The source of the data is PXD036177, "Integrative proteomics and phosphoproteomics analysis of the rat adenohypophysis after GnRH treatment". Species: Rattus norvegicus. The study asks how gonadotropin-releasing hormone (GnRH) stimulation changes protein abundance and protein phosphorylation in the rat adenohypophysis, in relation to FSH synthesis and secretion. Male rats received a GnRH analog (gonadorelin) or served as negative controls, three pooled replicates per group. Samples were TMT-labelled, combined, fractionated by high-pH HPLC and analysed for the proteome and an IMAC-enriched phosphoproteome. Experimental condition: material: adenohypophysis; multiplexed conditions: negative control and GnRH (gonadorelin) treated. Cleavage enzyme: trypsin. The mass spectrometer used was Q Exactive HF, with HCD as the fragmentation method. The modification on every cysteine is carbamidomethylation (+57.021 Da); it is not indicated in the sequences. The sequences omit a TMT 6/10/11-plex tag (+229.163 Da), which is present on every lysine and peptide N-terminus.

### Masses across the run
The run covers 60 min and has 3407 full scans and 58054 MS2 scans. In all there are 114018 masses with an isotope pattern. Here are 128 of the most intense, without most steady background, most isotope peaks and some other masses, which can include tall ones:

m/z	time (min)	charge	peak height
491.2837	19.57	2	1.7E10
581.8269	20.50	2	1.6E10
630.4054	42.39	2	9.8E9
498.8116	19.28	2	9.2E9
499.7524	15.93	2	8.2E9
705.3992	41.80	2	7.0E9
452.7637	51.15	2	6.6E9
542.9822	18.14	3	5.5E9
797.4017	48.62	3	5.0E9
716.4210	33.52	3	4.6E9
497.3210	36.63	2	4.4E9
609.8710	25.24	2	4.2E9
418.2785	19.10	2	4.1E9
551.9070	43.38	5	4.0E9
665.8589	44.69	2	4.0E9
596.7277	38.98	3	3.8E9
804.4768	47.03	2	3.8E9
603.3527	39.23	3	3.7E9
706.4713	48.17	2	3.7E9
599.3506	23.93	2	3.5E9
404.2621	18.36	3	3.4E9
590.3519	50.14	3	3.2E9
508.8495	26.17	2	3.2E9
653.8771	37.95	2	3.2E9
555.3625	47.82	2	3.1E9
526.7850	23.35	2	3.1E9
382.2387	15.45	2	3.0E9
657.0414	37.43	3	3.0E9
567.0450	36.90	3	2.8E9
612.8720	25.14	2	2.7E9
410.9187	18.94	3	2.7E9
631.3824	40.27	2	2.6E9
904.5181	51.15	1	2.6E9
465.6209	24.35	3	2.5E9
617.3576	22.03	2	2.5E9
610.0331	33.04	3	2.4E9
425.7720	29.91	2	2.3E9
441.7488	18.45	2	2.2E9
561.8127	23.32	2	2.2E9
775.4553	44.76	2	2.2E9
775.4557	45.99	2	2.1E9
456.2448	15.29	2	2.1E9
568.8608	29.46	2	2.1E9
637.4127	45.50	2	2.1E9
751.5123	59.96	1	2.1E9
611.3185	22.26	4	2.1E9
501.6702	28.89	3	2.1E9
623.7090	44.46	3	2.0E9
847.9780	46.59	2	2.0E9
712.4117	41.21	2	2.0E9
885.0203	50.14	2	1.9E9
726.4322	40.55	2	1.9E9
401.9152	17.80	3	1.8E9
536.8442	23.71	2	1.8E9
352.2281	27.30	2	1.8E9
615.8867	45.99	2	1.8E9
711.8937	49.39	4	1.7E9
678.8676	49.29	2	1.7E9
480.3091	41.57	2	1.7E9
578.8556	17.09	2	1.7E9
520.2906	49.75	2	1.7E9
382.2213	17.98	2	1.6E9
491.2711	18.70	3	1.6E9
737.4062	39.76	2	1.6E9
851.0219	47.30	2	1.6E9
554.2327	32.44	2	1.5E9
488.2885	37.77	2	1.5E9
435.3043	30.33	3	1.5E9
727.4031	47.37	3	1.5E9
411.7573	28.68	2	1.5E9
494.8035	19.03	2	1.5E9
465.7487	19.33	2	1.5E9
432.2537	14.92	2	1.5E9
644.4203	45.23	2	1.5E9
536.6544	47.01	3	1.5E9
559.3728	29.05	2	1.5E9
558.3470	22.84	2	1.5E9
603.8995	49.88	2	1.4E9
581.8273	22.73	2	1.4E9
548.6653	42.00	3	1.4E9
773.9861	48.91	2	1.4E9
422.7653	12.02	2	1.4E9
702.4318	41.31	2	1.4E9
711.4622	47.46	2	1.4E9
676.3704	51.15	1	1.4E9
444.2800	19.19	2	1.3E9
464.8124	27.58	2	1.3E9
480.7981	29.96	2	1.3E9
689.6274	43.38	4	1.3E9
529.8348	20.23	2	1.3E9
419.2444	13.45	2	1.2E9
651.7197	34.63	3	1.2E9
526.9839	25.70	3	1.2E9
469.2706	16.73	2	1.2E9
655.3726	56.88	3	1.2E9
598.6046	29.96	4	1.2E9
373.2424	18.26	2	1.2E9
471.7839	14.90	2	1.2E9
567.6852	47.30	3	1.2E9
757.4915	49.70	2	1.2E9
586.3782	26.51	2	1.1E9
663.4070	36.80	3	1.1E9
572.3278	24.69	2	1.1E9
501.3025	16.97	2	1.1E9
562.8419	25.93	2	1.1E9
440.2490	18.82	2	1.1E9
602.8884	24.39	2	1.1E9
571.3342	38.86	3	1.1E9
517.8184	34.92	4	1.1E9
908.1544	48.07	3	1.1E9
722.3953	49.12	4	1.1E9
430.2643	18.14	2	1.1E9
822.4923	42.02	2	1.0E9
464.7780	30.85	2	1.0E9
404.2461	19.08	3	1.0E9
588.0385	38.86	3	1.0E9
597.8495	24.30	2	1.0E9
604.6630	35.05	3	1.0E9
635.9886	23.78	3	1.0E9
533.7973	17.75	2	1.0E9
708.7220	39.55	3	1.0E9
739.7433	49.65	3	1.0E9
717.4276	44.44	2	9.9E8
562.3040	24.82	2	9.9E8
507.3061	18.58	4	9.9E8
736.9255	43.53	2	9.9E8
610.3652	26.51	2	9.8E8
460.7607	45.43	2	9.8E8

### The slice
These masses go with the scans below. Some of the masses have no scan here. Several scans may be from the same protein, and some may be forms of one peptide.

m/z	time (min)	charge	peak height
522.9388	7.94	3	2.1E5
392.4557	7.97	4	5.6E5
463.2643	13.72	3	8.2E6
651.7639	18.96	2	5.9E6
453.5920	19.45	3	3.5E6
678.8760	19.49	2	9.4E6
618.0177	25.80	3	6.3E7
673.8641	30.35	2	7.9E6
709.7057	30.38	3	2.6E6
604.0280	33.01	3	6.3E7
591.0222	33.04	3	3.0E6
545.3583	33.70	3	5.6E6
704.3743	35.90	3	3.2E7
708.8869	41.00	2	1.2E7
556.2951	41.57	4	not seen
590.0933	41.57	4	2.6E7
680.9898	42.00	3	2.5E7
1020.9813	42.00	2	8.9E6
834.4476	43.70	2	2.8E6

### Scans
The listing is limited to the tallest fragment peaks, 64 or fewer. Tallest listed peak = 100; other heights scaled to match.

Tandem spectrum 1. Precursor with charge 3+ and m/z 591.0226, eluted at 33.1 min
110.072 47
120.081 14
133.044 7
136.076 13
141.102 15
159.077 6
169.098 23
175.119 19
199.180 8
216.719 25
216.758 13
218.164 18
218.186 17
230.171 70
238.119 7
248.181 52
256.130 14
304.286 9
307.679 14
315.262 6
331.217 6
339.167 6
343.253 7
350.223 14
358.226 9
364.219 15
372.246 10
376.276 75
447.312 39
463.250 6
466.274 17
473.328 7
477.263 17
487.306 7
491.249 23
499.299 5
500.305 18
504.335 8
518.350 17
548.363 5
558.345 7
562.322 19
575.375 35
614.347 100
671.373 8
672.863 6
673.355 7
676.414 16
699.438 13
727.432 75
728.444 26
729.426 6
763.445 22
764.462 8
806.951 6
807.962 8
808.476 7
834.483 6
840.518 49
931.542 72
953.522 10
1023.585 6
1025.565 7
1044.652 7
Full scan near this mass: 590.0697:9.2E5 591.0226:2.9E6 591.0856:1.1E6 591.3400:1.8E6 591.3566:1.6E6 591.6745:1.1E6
Peptide: AAQNIIPASTGAAK (secure)
Source protein: Glyceraldehyde-3-phosphate dehydrogenase (Gapdh, P04797)
Interpreted peaks: 614.347 = b4 | 376.276 = y1 | 727.432 = b5 | 931.542 = y8 | 230.171 = tag ion | 840.518 = b6 | 447.312 = y2 | 575.375 = y4 | 169.098 = internal PA | 763.445 = y6 | 500.305 = b3 | 466.274 = y8++ | 518.350 = y3 | 676.414 = y5 | 141.102 = internal PA-CO | 256.130 = internal PAS | 699.438 = a5 | 372.246 = b2 | 558.345 = y4-NH3 | 238.119 = internal PAS-H2O | 159.077 = internal AS | 834.483 = y7

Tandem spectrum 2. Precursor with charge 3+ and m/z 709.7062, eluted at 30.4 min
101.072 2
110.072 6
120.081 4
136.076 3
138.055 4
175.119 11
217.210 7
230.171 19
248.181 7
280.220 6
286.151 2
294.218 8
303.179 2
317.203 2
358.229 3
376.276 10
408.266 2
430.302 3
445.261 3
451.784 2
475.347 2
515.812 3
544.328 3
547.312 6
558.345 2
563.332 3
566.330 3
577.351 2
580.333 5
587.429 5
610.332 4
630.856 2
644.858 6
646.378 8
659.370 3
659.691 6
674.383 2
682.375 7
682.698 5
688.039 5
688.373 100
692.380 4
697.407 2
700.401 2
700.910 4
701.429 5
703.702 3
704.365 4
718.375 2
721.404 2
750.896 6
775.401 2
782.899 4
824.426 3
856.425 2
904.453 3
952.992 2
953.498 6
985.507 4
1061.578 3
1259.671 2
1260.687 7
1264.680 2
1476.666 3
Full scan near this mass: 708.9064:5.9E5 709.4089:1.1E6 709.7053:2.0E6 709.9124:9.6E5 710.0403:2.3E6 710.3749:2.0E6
Peptide: KPMSQEEM(ox)EFIQR (secure)
Source protein: Alpha-ketoglutarate dehydrogenase subunit 4 (Kgd4, A0A8I6GIV1)
Interpreted peaks: 688.373 = prec-CH4SO+++ | 230.171 = tag ion | 175.119 = y1 | 294.218 = b1++ | 644.858 = b7++ | 580.333 = b6++ | 587.429 = b1 | 120.081 = F immonium | 692.380 = y5 | 782.899 = b9++ | 563.332 = y4 | 515.812 = b5++ | 904.453 = b11-NH3++ | 703.702 = prec-H2O+++ | 408.266 = b3++ | 286.151 = y2-NH3 | 303.179 = y2 | 856.425 = b10++ | 451.784 = b4++ | 101.072 = Q immonium | 718.375 = b8++

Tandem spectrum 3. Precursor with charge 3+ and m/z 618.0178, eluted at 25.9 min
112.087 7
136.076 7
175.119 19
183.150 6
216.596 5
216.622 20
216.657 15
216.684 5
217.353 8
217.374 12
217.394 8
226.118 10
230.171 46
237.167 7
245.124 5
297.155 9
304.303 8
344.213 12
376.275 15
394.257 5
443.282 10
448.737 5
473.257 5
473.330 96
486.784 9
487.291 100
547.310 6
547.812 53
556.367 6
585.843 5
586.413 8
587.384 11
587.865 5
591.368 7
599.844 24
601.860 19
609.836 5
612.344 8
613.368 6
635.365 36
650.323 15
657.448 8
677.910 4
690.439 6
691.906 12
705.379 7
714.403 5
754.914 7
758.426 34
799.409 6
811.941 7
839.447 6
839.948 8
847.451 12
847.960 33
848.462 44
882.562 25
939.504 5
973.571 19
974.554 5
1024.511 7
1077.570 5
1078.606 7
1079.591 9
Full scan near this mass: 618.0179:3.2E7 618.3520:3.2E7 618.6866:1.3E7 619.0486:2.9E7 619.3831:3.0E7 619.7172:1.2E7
Peptide: NVLSDSKPAGYSR (secure)
Source protein: Coronin-1B (Coro1b, O89046)
Interpreted peaks: 547.812 = y8++ | 230.171 = tag ion | 758.426 = b5 | 601.860 = b7++ | 175.119 = y1 | 650.323 = y6 | 344.213 = b1 | 443.282 = b2 | 226.118 = internal PAG | 612.344 = prec-NH3+++ | 705.379 = y11++ | 136.076 = Y immonium | 754.914 = y12++ | 112.087 = R-NH3 immonium | 556.367 = b3 | 245.124 = y2-NH3 | 1077.570 = y8-NH3

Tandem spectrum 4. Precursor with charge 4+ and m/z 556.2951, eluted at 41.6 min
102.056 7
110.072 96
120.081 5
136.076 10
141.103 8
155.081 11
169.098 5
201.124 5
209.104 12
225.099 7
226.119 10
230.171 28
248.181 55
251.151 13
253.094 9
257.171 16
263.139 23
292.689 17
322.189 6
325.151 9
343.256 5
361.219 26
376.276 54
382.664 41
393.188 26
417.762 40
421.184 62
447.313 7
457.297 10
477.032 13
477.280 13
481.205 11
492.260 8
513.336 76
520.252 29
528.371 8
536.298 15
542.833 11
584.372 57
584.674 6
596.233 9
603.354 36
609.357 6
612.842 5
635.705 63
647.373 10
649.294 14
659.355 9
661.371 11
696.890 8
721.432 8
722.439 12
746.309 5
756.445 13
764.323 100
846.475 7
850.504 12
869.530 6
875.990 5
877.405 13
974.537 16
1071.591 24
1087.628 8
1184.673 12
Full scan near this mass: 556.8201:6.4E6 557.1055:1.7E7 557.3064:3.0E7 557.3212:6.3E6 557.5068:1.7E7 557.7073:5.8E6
Peptide: not identified

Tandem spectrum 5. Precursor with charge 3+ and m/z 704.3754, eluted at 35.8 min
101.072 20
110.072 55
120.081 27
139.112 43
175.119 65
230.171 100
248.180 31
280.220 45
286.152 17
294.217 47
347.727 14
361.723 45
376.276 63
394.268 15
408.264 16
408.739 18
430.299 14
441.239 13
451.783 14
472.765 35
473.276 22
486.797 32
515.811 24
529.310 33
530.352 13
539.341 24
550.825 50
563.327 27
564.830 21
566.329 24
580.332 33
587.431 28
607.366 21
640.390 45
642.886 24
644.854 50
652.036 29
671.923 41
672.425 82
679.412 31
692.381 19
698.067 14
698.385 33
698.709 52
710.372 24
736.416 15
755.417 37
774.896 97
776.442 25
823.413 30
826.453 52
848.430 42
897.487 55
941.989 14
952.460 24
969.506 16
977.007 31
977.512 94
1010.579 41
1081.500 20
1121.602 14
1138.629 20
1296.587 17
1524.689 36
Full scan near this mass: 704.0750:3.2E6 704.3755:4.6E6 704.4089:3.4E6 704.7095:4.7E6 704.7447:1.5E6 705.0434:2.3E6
Compared with scan 2, the neutral mass is about 15.99 Da lighter. The peaks in common include that scan's b3++, b4++, b5++, b6++, b7++, y1, y4 and y5. Shifted by that mass, divided by the ion's charge: that scan's b8++ to 710.372, b9++ to 774.896, b10++ to 848.430.
Peptide: KPMSQEEMEFIQR (secure)
Source protein: Alpha-ketoglutarate dehydrogenase subunit 4 (Kgd4, A0A8I6GIV1)
Interpreted peaks: 230.171 = tag ion | 774.896 = b9++ | 175.119 = y1 | 698.709 = prec-NH3+++ | 644.854 = b7++ | 294.217 = b1++ | 848.430 = b10++ | 1524.689 = y12 | 580.332 = b6++ | 823.413 = y6 | 587.431 = b1 | 563.327 = y4 | 120.081 = F immonium | 952.460 = y7 | 710.372 = b8++ | 515.811 = b5++ | 1081.500 = y8 | 101.072 = Q immonium | 692.381 = y5 | 1296.587 = y10 | 286.152 = y2-NH3 | 408.264 = b3++ | 451.783 = b4++

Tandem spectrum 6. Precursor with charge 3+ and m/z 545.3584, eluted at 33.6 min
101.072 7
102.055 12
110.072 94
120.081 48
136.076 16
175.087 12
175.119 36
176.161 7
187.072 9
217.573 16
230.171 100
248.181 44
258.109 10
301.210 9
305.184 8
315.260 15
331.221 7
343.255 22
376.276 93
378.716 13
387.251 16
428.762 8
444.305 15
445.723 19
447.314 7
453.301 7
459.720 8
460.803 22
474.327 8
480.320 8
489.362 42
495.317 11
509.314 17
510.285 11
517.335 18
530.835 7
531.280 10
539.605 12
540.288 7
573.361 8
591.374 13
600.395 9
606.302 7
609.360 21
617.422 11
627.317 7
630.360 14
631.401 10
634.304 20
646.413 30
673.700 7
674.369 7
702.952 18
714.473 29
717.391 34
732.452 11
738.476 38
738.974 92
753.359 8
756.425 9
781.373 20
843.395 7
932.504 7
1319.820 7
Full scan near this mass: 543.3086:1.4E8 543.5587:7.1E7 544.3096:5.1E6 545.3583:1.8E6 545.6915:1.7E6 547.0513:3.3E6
Peptide: IGYKPQLK (secure)
Source protein: Anaphase-promoting complex subunit CDC26 (Cdc26, Q6YDN7)
Interpreted peaks: 230.171 = tag ion | 376.276 = y1 | 489.362 = y2 | 646.413 = y7++ | 714.473 = y4 | 460.803 = b4++ | 343.255 = b1 | 136.076 = Y immonium | 315.260 = a1 | 617.422 = y3 | 600.395 = y3-NH3 | 573.361 = b6++ | 101.072 = Q immonium

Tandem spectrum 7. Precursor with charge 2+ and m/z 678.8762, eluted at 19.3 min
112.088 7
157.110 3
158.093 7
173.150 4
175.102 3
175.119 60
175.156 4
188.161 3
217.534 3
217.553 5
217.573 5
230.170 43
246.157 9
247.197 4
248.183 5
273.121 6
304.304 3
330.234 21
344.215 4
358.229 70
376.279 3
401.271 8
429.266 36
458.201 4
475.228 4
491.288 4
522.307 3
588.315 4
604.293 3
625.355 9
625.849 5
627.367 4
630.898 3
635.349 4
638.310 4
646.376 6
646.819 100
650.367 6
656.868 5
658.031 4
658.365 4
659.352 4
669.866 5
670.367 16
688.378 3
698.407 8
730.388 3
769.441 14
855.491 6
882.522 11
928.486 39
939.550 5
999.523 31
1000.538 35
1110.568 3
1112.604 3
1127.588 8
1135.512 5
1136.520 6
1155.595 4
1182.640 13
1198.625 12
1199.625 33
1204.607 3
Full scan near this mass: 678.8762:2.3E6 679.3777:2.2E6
Peptide: QAPTAALGQDR (secure)
Source protein: Emerin (Emd, Q63190)
Interpreted peaks: 358.229 = b1 | 175.119 = y1 | 230.170 = tag ion | 928.486 = y9 | 429.266 = b2 | 999.523 = y10 | 330.234 = a1 | 670.367 = prec-NH3++ | 769.441 = b6 | 1182.640 = b10 | 882.522 = b7 | 401.271 = a2 | 698.407 = b5 | 158.093 = y1-NH3 | 112.088 = R-NH3 immonium | 273.121 = y2-NH3 | 939.550 = b8 | 669.866 = prec-H2O++ | 659.352 = y6 | 458.201 = y4-NH3 | 475.228 = y4 | 588.315 = y5 | 627.367 = b4 | 730.388 = y7 | 157.110 = y1-H2O

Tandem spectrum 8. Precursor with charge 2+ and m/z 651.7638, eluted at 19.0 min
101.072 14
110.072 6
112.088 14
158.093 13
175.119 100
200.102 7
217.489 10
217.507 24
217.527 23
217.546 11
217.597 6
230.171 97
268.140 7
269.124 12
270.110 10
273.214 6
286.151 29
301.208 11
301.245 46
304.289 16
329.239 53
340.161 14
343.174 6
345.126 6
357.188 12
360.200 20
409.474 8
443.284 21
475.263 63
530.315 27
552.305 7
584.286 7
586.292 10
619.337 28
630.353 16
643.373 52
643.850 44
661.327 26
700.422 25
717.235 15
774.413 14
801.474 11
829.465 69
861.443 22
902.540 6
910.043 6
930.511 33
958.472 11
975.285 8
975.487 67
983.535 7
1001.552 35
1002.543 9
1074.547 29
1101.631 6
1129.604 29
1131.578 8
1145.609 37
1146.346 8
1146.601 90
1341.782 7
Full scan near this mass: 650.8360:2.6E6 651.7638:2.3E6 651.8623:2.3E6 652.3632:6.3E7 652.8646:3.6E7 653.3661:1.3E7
Peptide: unidentified
Seems to contain ions of: VNSLGETAQR/2 at m/z 652.36, with 175.119 = y1 | 443.284 = b2 | 475.263 = y4 | 530.315 = b3 | 661.327 = y6 | 700.422 = b5 | 774.413 = y7 | 829.465 = b6 | 861.443 = y8 | 930.511 = b7 | 975.487 = y9 | 1001.552 = b8 | 1129.604 = b9

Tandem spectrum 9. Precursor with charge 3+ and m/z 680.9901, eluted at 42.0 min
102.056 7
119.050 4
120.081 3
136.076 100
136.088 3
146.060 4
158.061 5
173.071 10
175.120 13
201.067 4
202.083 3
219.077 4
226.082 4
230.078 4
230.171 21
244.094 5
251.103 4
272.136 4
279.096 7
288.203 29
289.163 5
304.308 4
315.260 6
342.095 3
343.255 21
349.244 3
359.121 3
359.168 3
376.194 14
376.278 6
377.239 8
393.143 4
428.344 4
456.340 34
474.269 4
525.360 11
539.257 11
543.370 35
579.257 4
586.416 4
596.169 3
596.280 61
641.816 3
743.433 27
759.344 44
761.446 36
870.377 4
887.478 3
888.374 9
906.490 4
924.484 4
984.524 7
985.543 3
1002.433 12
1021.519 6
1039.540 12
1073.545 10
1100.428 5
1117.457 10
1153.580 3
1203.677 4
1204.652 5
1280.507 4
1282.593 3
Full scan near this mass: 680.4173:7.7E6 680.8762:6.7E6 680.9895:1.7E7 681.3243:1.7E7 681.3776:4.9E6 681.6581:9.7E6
Peptide: LISW(diox)YDNEYGYSNR (probable)
Source protein: Glyceraldehyde-3-phosphate dehydrogenase (Gapdh, P04797)
Interpreted peaks: 136.076 = Y immonium | 596.280 = y5 | 759.344 = y6 | 761.446 = b4 | 543.370 = b3 | 456.340 = b2 | 743.433 = b4-H2O | 343.255 = b1 | 230.171 = tag ion | 376.194 = y3 | 175.120 = y1 | 1039.540 = b6 | 1002.433 = y8 | 525.360 = b3-H2O | 539.257 = y4 | 1117.457 = y9 | 888.374 = y7 | 279.096 = internal YD | 102.056 = E immonium | 1021.519 = b6-H2O | 315.260 = a1 | 289.163 = y2 | 1100.428 = y9-NH3 | 244.094 = internal NE | 226.082 = internal NE-H2O | 906.490 = b5-H2O | 272.136 = y2-NH3 | 230.078 = internal DN | 428.344 = a2 | 251.103 = internal YS | 870.377 = y7-H2O | 579.257 = y5-NH3 | 393.143 = internal YDN | 1280.507 = y10 | 359.168 = y3-NH3 | 359.121 = internal DNE | 202.083 = internal SN | 1153.580 = b7

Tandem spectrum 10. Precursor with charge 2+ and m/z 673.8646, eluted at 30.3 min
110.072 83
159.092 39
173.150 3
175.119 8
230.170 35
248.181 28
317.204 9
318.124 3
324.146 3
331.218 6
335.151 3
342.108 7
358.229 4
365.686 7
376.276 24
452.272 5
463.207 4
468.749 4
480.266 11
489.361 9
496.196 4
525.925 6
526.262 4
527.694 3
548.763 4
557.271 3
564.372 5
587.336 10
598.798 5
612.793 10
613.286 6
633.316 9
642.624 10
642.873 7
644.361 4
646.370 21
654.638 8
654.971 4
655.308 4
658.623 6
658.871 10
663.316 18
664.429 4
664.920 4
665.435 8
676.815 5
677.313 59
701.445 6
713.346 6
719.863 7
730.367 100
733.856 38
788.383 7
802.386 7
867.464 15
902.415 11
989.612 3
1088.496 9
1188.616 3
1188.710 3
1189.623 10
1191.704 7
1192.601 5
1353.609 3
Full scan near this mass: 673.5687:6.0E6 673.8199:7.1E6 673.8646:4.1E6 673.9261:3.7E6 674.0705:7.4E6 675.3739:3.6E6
Peptide: SYPCSFK (probable)
Source protein: AN1-type zinc finger protein 1 (Zfand1, A6IH39)
Interpreted peaks: 230.170 = tag ion | 376.276 = y1 | 867.464 = y5 | 480.266 = b2 | 317.204 = b1 | 452.272 = a2

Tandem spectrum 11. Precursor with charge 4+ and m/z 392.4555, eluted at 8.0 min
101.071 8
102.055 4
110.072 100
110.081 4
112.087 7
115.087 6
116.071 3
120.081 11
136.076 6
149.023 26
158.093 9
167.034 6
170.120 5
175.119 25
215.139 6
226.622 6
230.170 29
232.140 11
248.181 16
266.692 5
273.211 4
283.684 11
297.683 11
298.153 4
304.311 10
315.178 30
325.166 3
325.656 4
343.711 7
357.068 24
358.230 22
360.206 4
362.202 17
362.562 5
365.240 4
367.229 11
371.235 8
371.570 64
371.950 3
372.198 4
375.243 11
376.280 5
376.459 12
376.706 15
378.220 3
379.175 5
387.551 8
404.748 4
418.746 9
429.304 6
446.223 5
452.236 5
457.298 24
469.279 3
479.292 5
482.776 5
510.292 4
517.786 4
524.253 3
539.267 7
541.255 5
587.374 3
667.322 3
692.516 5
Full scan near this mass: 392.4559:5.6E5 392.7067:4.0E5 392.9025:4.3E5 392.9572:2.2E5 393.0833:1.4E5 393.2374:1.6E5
Peptide: QVHEIQSHM(ox)GR (secure)
Source protein: Golgi SNAP receptor complex member 2 (Gosr2, O35165)
Interpreted peaks: 110.072 = H immonium | 315.178 = y3-CH4SO | 230.170 = tag ion | 175.119 = y1 | 457.298 = b2 | 358.230 = b1 | 362.202 = b4++ | 376.706 = prec-CH4SO++++ isotope | 376.459 = prec-CH4SO++++ | 297.683 = b3++ | 232.140 = y2 | 418.746 = b5++ | 158.093 = y1-NH3 | 101.071 = Q immonium | 539.267 = y5-CH4SO | 112.087 = R-NH3 immonium | 429.304 = a2 | 379.175 = y3 | 482.776 = b6++ | 452.236 = y4-CH4SO | 102.055 = E immonium

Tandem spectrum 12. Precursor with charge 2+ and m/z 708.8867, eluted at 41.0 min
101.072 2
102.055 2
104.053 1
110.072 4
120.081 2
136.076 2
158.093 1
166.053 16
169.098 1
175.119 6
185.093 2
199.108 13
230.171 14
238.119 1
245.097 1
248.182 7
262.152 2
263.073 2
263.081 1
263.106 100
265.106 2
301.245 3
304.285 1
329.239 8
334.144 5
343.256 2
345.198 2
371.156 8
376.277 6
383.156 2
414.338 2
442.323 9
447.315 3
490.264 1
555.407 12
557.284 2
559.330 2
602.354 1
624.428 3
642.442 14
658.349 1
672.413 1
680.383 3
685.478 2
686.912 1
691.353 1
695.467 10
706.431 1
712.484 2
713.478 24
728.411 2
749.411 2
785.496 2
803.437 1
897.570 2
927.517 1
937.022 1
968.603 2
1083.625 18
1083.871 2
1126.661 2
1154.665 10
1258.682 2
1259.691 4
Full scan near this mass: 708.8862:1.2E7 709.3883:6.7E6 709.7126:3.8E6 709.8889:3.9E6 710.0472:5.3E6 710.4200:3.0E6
Peptide: VIISAPSADAPM(ox) (secure)
Source protein: Glyceraldehyde-3-phosphate dehydrogenase (Gapdh, P04797)
Interpreted peaks: 263.106 = y2 | 713.478 = b5 | 1083.625 = b9 | 166.053 = y1 | 230.171 = tag ion | 642.442 = b4 | 199.108 = y2-CH4SO | 555.407 = b3 | 1154.665 = b10 | 695.467 = b5-H2O | 442.323 = b2 | 371.156 = internal PSAD | 329.239 = b1 | 334.144 = y3 | 624.428 = b4-H2O | 301.245 = a1 | 968.603 = b8 | 185.093 = internal PS | 897.570 = b7 | 685.478 = a5 | 102.055 = y1-CH4SO | 169.098 = internal AP | 104.053 = M immonium | 245.097 = y2-H2O

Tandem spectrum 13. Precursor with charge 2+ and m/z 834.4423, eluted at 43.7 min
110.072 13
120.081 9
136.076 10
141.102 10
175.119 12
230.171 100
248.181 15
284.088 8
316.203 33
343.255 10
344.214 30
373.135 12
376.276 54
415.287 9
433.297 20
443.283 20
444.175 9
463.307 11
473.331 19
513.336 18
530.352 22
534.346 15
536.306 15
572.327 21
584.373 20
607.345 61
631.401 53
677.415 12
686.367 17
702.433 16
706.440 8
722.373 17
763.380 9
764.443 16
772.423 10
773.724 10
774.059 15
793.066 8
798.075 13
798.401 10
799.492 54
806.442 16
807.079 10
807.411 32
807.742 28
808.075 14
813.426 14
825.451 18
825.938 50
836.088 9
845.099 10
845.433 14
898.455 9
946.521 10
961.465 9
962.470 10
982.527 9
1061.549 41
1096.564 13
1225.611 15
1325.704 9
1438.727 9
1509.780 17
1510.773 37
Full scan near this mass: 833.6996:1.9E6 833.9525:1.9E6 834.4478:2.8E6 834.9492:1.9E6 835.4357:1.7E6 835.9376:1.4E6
Peptide: NVENFLDACK (probable)
Source protein: Leucine rich repeats and calponin homology domain containing 2 (Lrch2, A0ABK0LZI9)
Interpreted peaks: 230.171 = tag ion | 607.345 = y3 | 376.276 = y1 | 825.938 = prec-NH3++ | 1061.549 = b7 | 344.214 = b1 | 572.327 = b3 | 443.283 = b2 | 686.367 = b4 | 722.373 = y4 | 1225.611 = y8 | 536.306 = y2 | 1096.564 = y7 | 946.521 = b6 | 415.287 = a2 | 982.527 = y6 | 120.081 = F immonium

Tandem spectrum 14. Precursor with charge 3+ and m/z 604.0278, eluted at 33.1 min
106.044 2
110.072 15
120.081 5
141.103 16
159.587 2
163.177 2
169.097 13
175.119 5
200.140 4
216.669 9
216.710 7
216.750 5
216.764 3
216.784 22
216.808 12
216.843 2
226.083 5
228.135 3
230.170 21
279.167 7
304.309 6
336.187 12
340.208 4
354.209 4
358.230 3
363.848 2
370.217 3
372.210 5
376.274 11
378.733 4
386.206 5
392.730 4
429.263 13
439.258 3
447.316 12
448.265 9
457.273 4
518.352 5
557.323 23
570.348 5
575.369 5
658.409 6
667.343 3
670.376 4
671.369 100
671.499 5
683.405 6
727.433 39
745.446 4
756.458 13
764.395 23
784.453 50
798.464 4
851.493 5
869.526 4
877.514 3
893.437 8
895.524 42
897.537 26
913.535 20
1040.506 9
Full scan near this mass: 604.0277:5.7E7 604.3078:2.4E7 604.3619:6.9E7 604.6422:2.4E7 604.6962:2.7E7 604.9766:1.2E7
Compared with scan 1, the neutral mass is about 39.02 Da heavier. The two peak together, so the shorter may have broken off the longer in the ion source. Shared peaks include that scan's y1, y2, y3 and y4.
Peptide: GAAQNIIPAST(-h2o)GAAK (probable) / GAAQNIIPAS(-h2o)TGAAK (outside chance)
Too few site-determining ions to place the modification firmly.
Source protein: Glyceraldehyde-3-phosphate dehydrogenase (Gapdh, P04797)
Interpreted peaks (best match): 671.369 = b5 | 784.453 = b6 | 895.524 = y8-H2O | 727.433 = y6-H2O | 897.537 = b7 | 557.323 = b4 | 230.170 = tag ion | 913.535 = y8 | 141.103 = internal PA-CO | 169.097 = internal PA | 429.263 = b3 | 756.458 = a6 | 447.316 = y2 | 376.274 = y1 | 448.265 = y8-H2O++ | 658.409 = y5 | 570.348 = y10++ | 575.369 = y4 | 518.352 = y3 | 200.140 = internal NI-CO | 745.446 = y6 | 798.464 = y7-H2O | 457.273 = y8++ | 358.230 = b2 | 228.135 = internal NI

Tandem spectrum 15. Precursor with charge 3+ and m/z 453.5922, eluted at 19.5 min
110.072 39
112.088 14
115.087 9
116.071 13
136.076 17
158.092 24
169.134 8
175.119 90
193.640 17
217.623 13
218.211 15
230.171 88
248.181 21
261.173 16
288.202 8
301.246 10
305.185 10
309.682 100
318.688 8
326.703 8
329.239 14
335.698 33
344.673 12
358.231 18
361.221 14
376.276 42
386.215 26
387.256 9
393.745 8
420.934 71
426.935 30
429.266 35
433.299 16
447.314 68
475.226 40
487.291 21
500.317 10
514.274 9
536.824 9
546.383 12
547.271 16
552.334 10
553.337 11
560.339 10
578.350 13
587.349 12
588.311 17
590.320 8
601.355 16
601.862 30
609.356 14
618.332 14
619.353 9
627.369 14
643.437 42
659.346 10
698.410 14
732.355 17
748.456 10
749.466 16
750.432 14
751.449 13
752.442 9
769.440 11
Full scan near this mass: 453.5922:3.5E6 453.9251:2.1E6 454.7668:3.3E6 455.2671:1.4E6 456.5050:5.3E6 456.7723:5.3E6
Peptide: QAPTAALGQDR as its M+2 isotope (probable)
Source protein: Emerin (Emd, Q63190)
Interpreted peaks: 175.119 = y1 | 230.171 = tag ion | 475.226 = y4 | 429.266 = b2 | 158.092 = y1-NH3 | 358.231 = b1 | 588.311 = y5 | 627.369 = b4 | 112.088 = R-NH3 immonium | 698.410 = b5 | 609.356 = b4-H2O | 769.440 = b6 | 659.346 = y6

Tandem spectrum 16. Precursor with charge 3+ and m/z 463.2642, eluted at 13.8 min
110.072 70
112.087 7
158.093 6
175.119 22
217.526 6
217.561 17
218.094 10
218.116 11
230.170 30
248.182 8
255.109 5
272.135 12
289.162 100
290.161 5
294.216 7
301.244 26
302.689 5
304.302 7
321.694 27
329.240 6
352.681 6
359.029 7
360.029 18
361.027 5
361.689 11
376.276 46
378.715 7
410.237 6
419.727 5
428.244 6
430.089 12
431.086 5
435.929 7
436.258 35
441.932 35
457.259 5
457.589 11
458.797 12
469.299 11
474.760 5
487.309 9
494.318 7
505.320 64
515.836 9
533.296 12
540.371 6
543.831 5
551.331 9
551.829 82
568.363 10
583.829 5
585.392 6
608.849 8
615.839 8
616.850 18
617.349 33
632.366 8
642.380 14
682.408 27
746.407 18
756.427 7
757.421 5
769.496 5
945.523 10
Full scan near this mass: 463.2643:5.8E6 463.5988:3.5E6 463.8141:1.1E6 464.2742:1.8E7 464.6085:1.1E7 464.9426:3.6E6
Peptide: VM(ox)GVNHEK (secure)
Source protein: Glyceraldehyde-3-phosphate dehydrogenase (Gapdh, P04797)
Interpreted peaks: 110.072 = H immonium | 505.320 = y2 | 376.276 = y1 | 441.932 = prec-CH4SO+++ | 230.170 = tag ion | 682.408 = b5-CH4SO | 321.694 = y3++ | 301.244 = a1 | 746.407 = b5 | 642.380 = y3 | 533.296 = b3 | 457.589 = prec-NH3+++ | 469.299 = b3-CH4SO | 487.309 = y2-H2O | 632.366 = b4 | 378.715 = y4++ | 756.427 = y4 | 329.240 = b1 | 428.244 = y5++ | 457.259 = prec-H2O+++

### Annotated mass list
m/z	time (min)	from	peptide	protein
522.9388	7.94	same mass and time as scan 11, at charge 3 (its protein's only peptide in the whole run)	QVHEIQSHM(ox)GR	Gosr2 (rests on one peptide)
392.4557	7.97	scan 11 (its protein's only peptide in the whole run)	QVHEIQSHM(ox)GR	Gosr2 (rests on one peptide)
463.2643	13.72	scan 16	VM(ox)GVNHEK	Gapdh
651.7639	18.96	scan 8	no label	-
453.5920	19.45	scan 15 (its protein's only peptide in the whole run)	QAPTAALGQDR as its M+2 isotope	Emd (rests on one peptide)
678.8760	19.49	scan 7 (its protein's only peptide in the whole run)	QAPTAALGQDR	Emd (rests on one peptide)
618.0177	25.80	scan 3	NVLSDSKPAGYSR	Coro1b
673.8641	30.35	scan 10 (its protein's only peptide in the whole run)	SYPCSFK	Zfand1 (rests on one peptide)
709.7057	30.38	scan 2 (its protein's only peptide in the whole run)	KPMSQEEM(ox)EFIQR	Kgd4 (rests on one peptide)
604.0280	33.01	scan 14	GAAQNIIPAST(-h2o)GAAK (site uncertain)	Gapdh
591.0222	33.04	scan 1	AAQNIIPASTGAAK	Gapdh
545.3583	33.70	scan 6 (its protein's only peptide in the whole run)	IGYKPQLK	Cdc26 (rests on one peptide)
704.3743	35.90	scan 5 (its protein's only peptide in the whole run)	KPMSQEEMEFIQR	Kgd4 (rests on one peptide)
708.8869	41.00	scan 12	VIISAPSADAPM(ox)	Gapdh
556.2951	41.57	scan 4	no label	-
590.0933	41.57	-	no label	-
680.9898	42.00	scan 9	LISW(diox)YDNEYGYSNR	Gapdh
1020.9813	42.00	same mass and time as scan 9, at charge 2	LISW(diox)YDNEYGYSNR	Gapdh
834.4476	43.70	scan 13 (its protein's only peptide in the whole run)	NVENFLDACK	Lrch2 (rests on one peptide)

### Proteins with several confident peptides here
- Scans 1, 9, 12, 14 and 16: 5 peptides of Glyceraldehyde-3-phosphate dehydrogenase (Gapdh, P04797). These scans cover residues 117-128, 130-137, 199-213 and 308-321 of its 333 residues.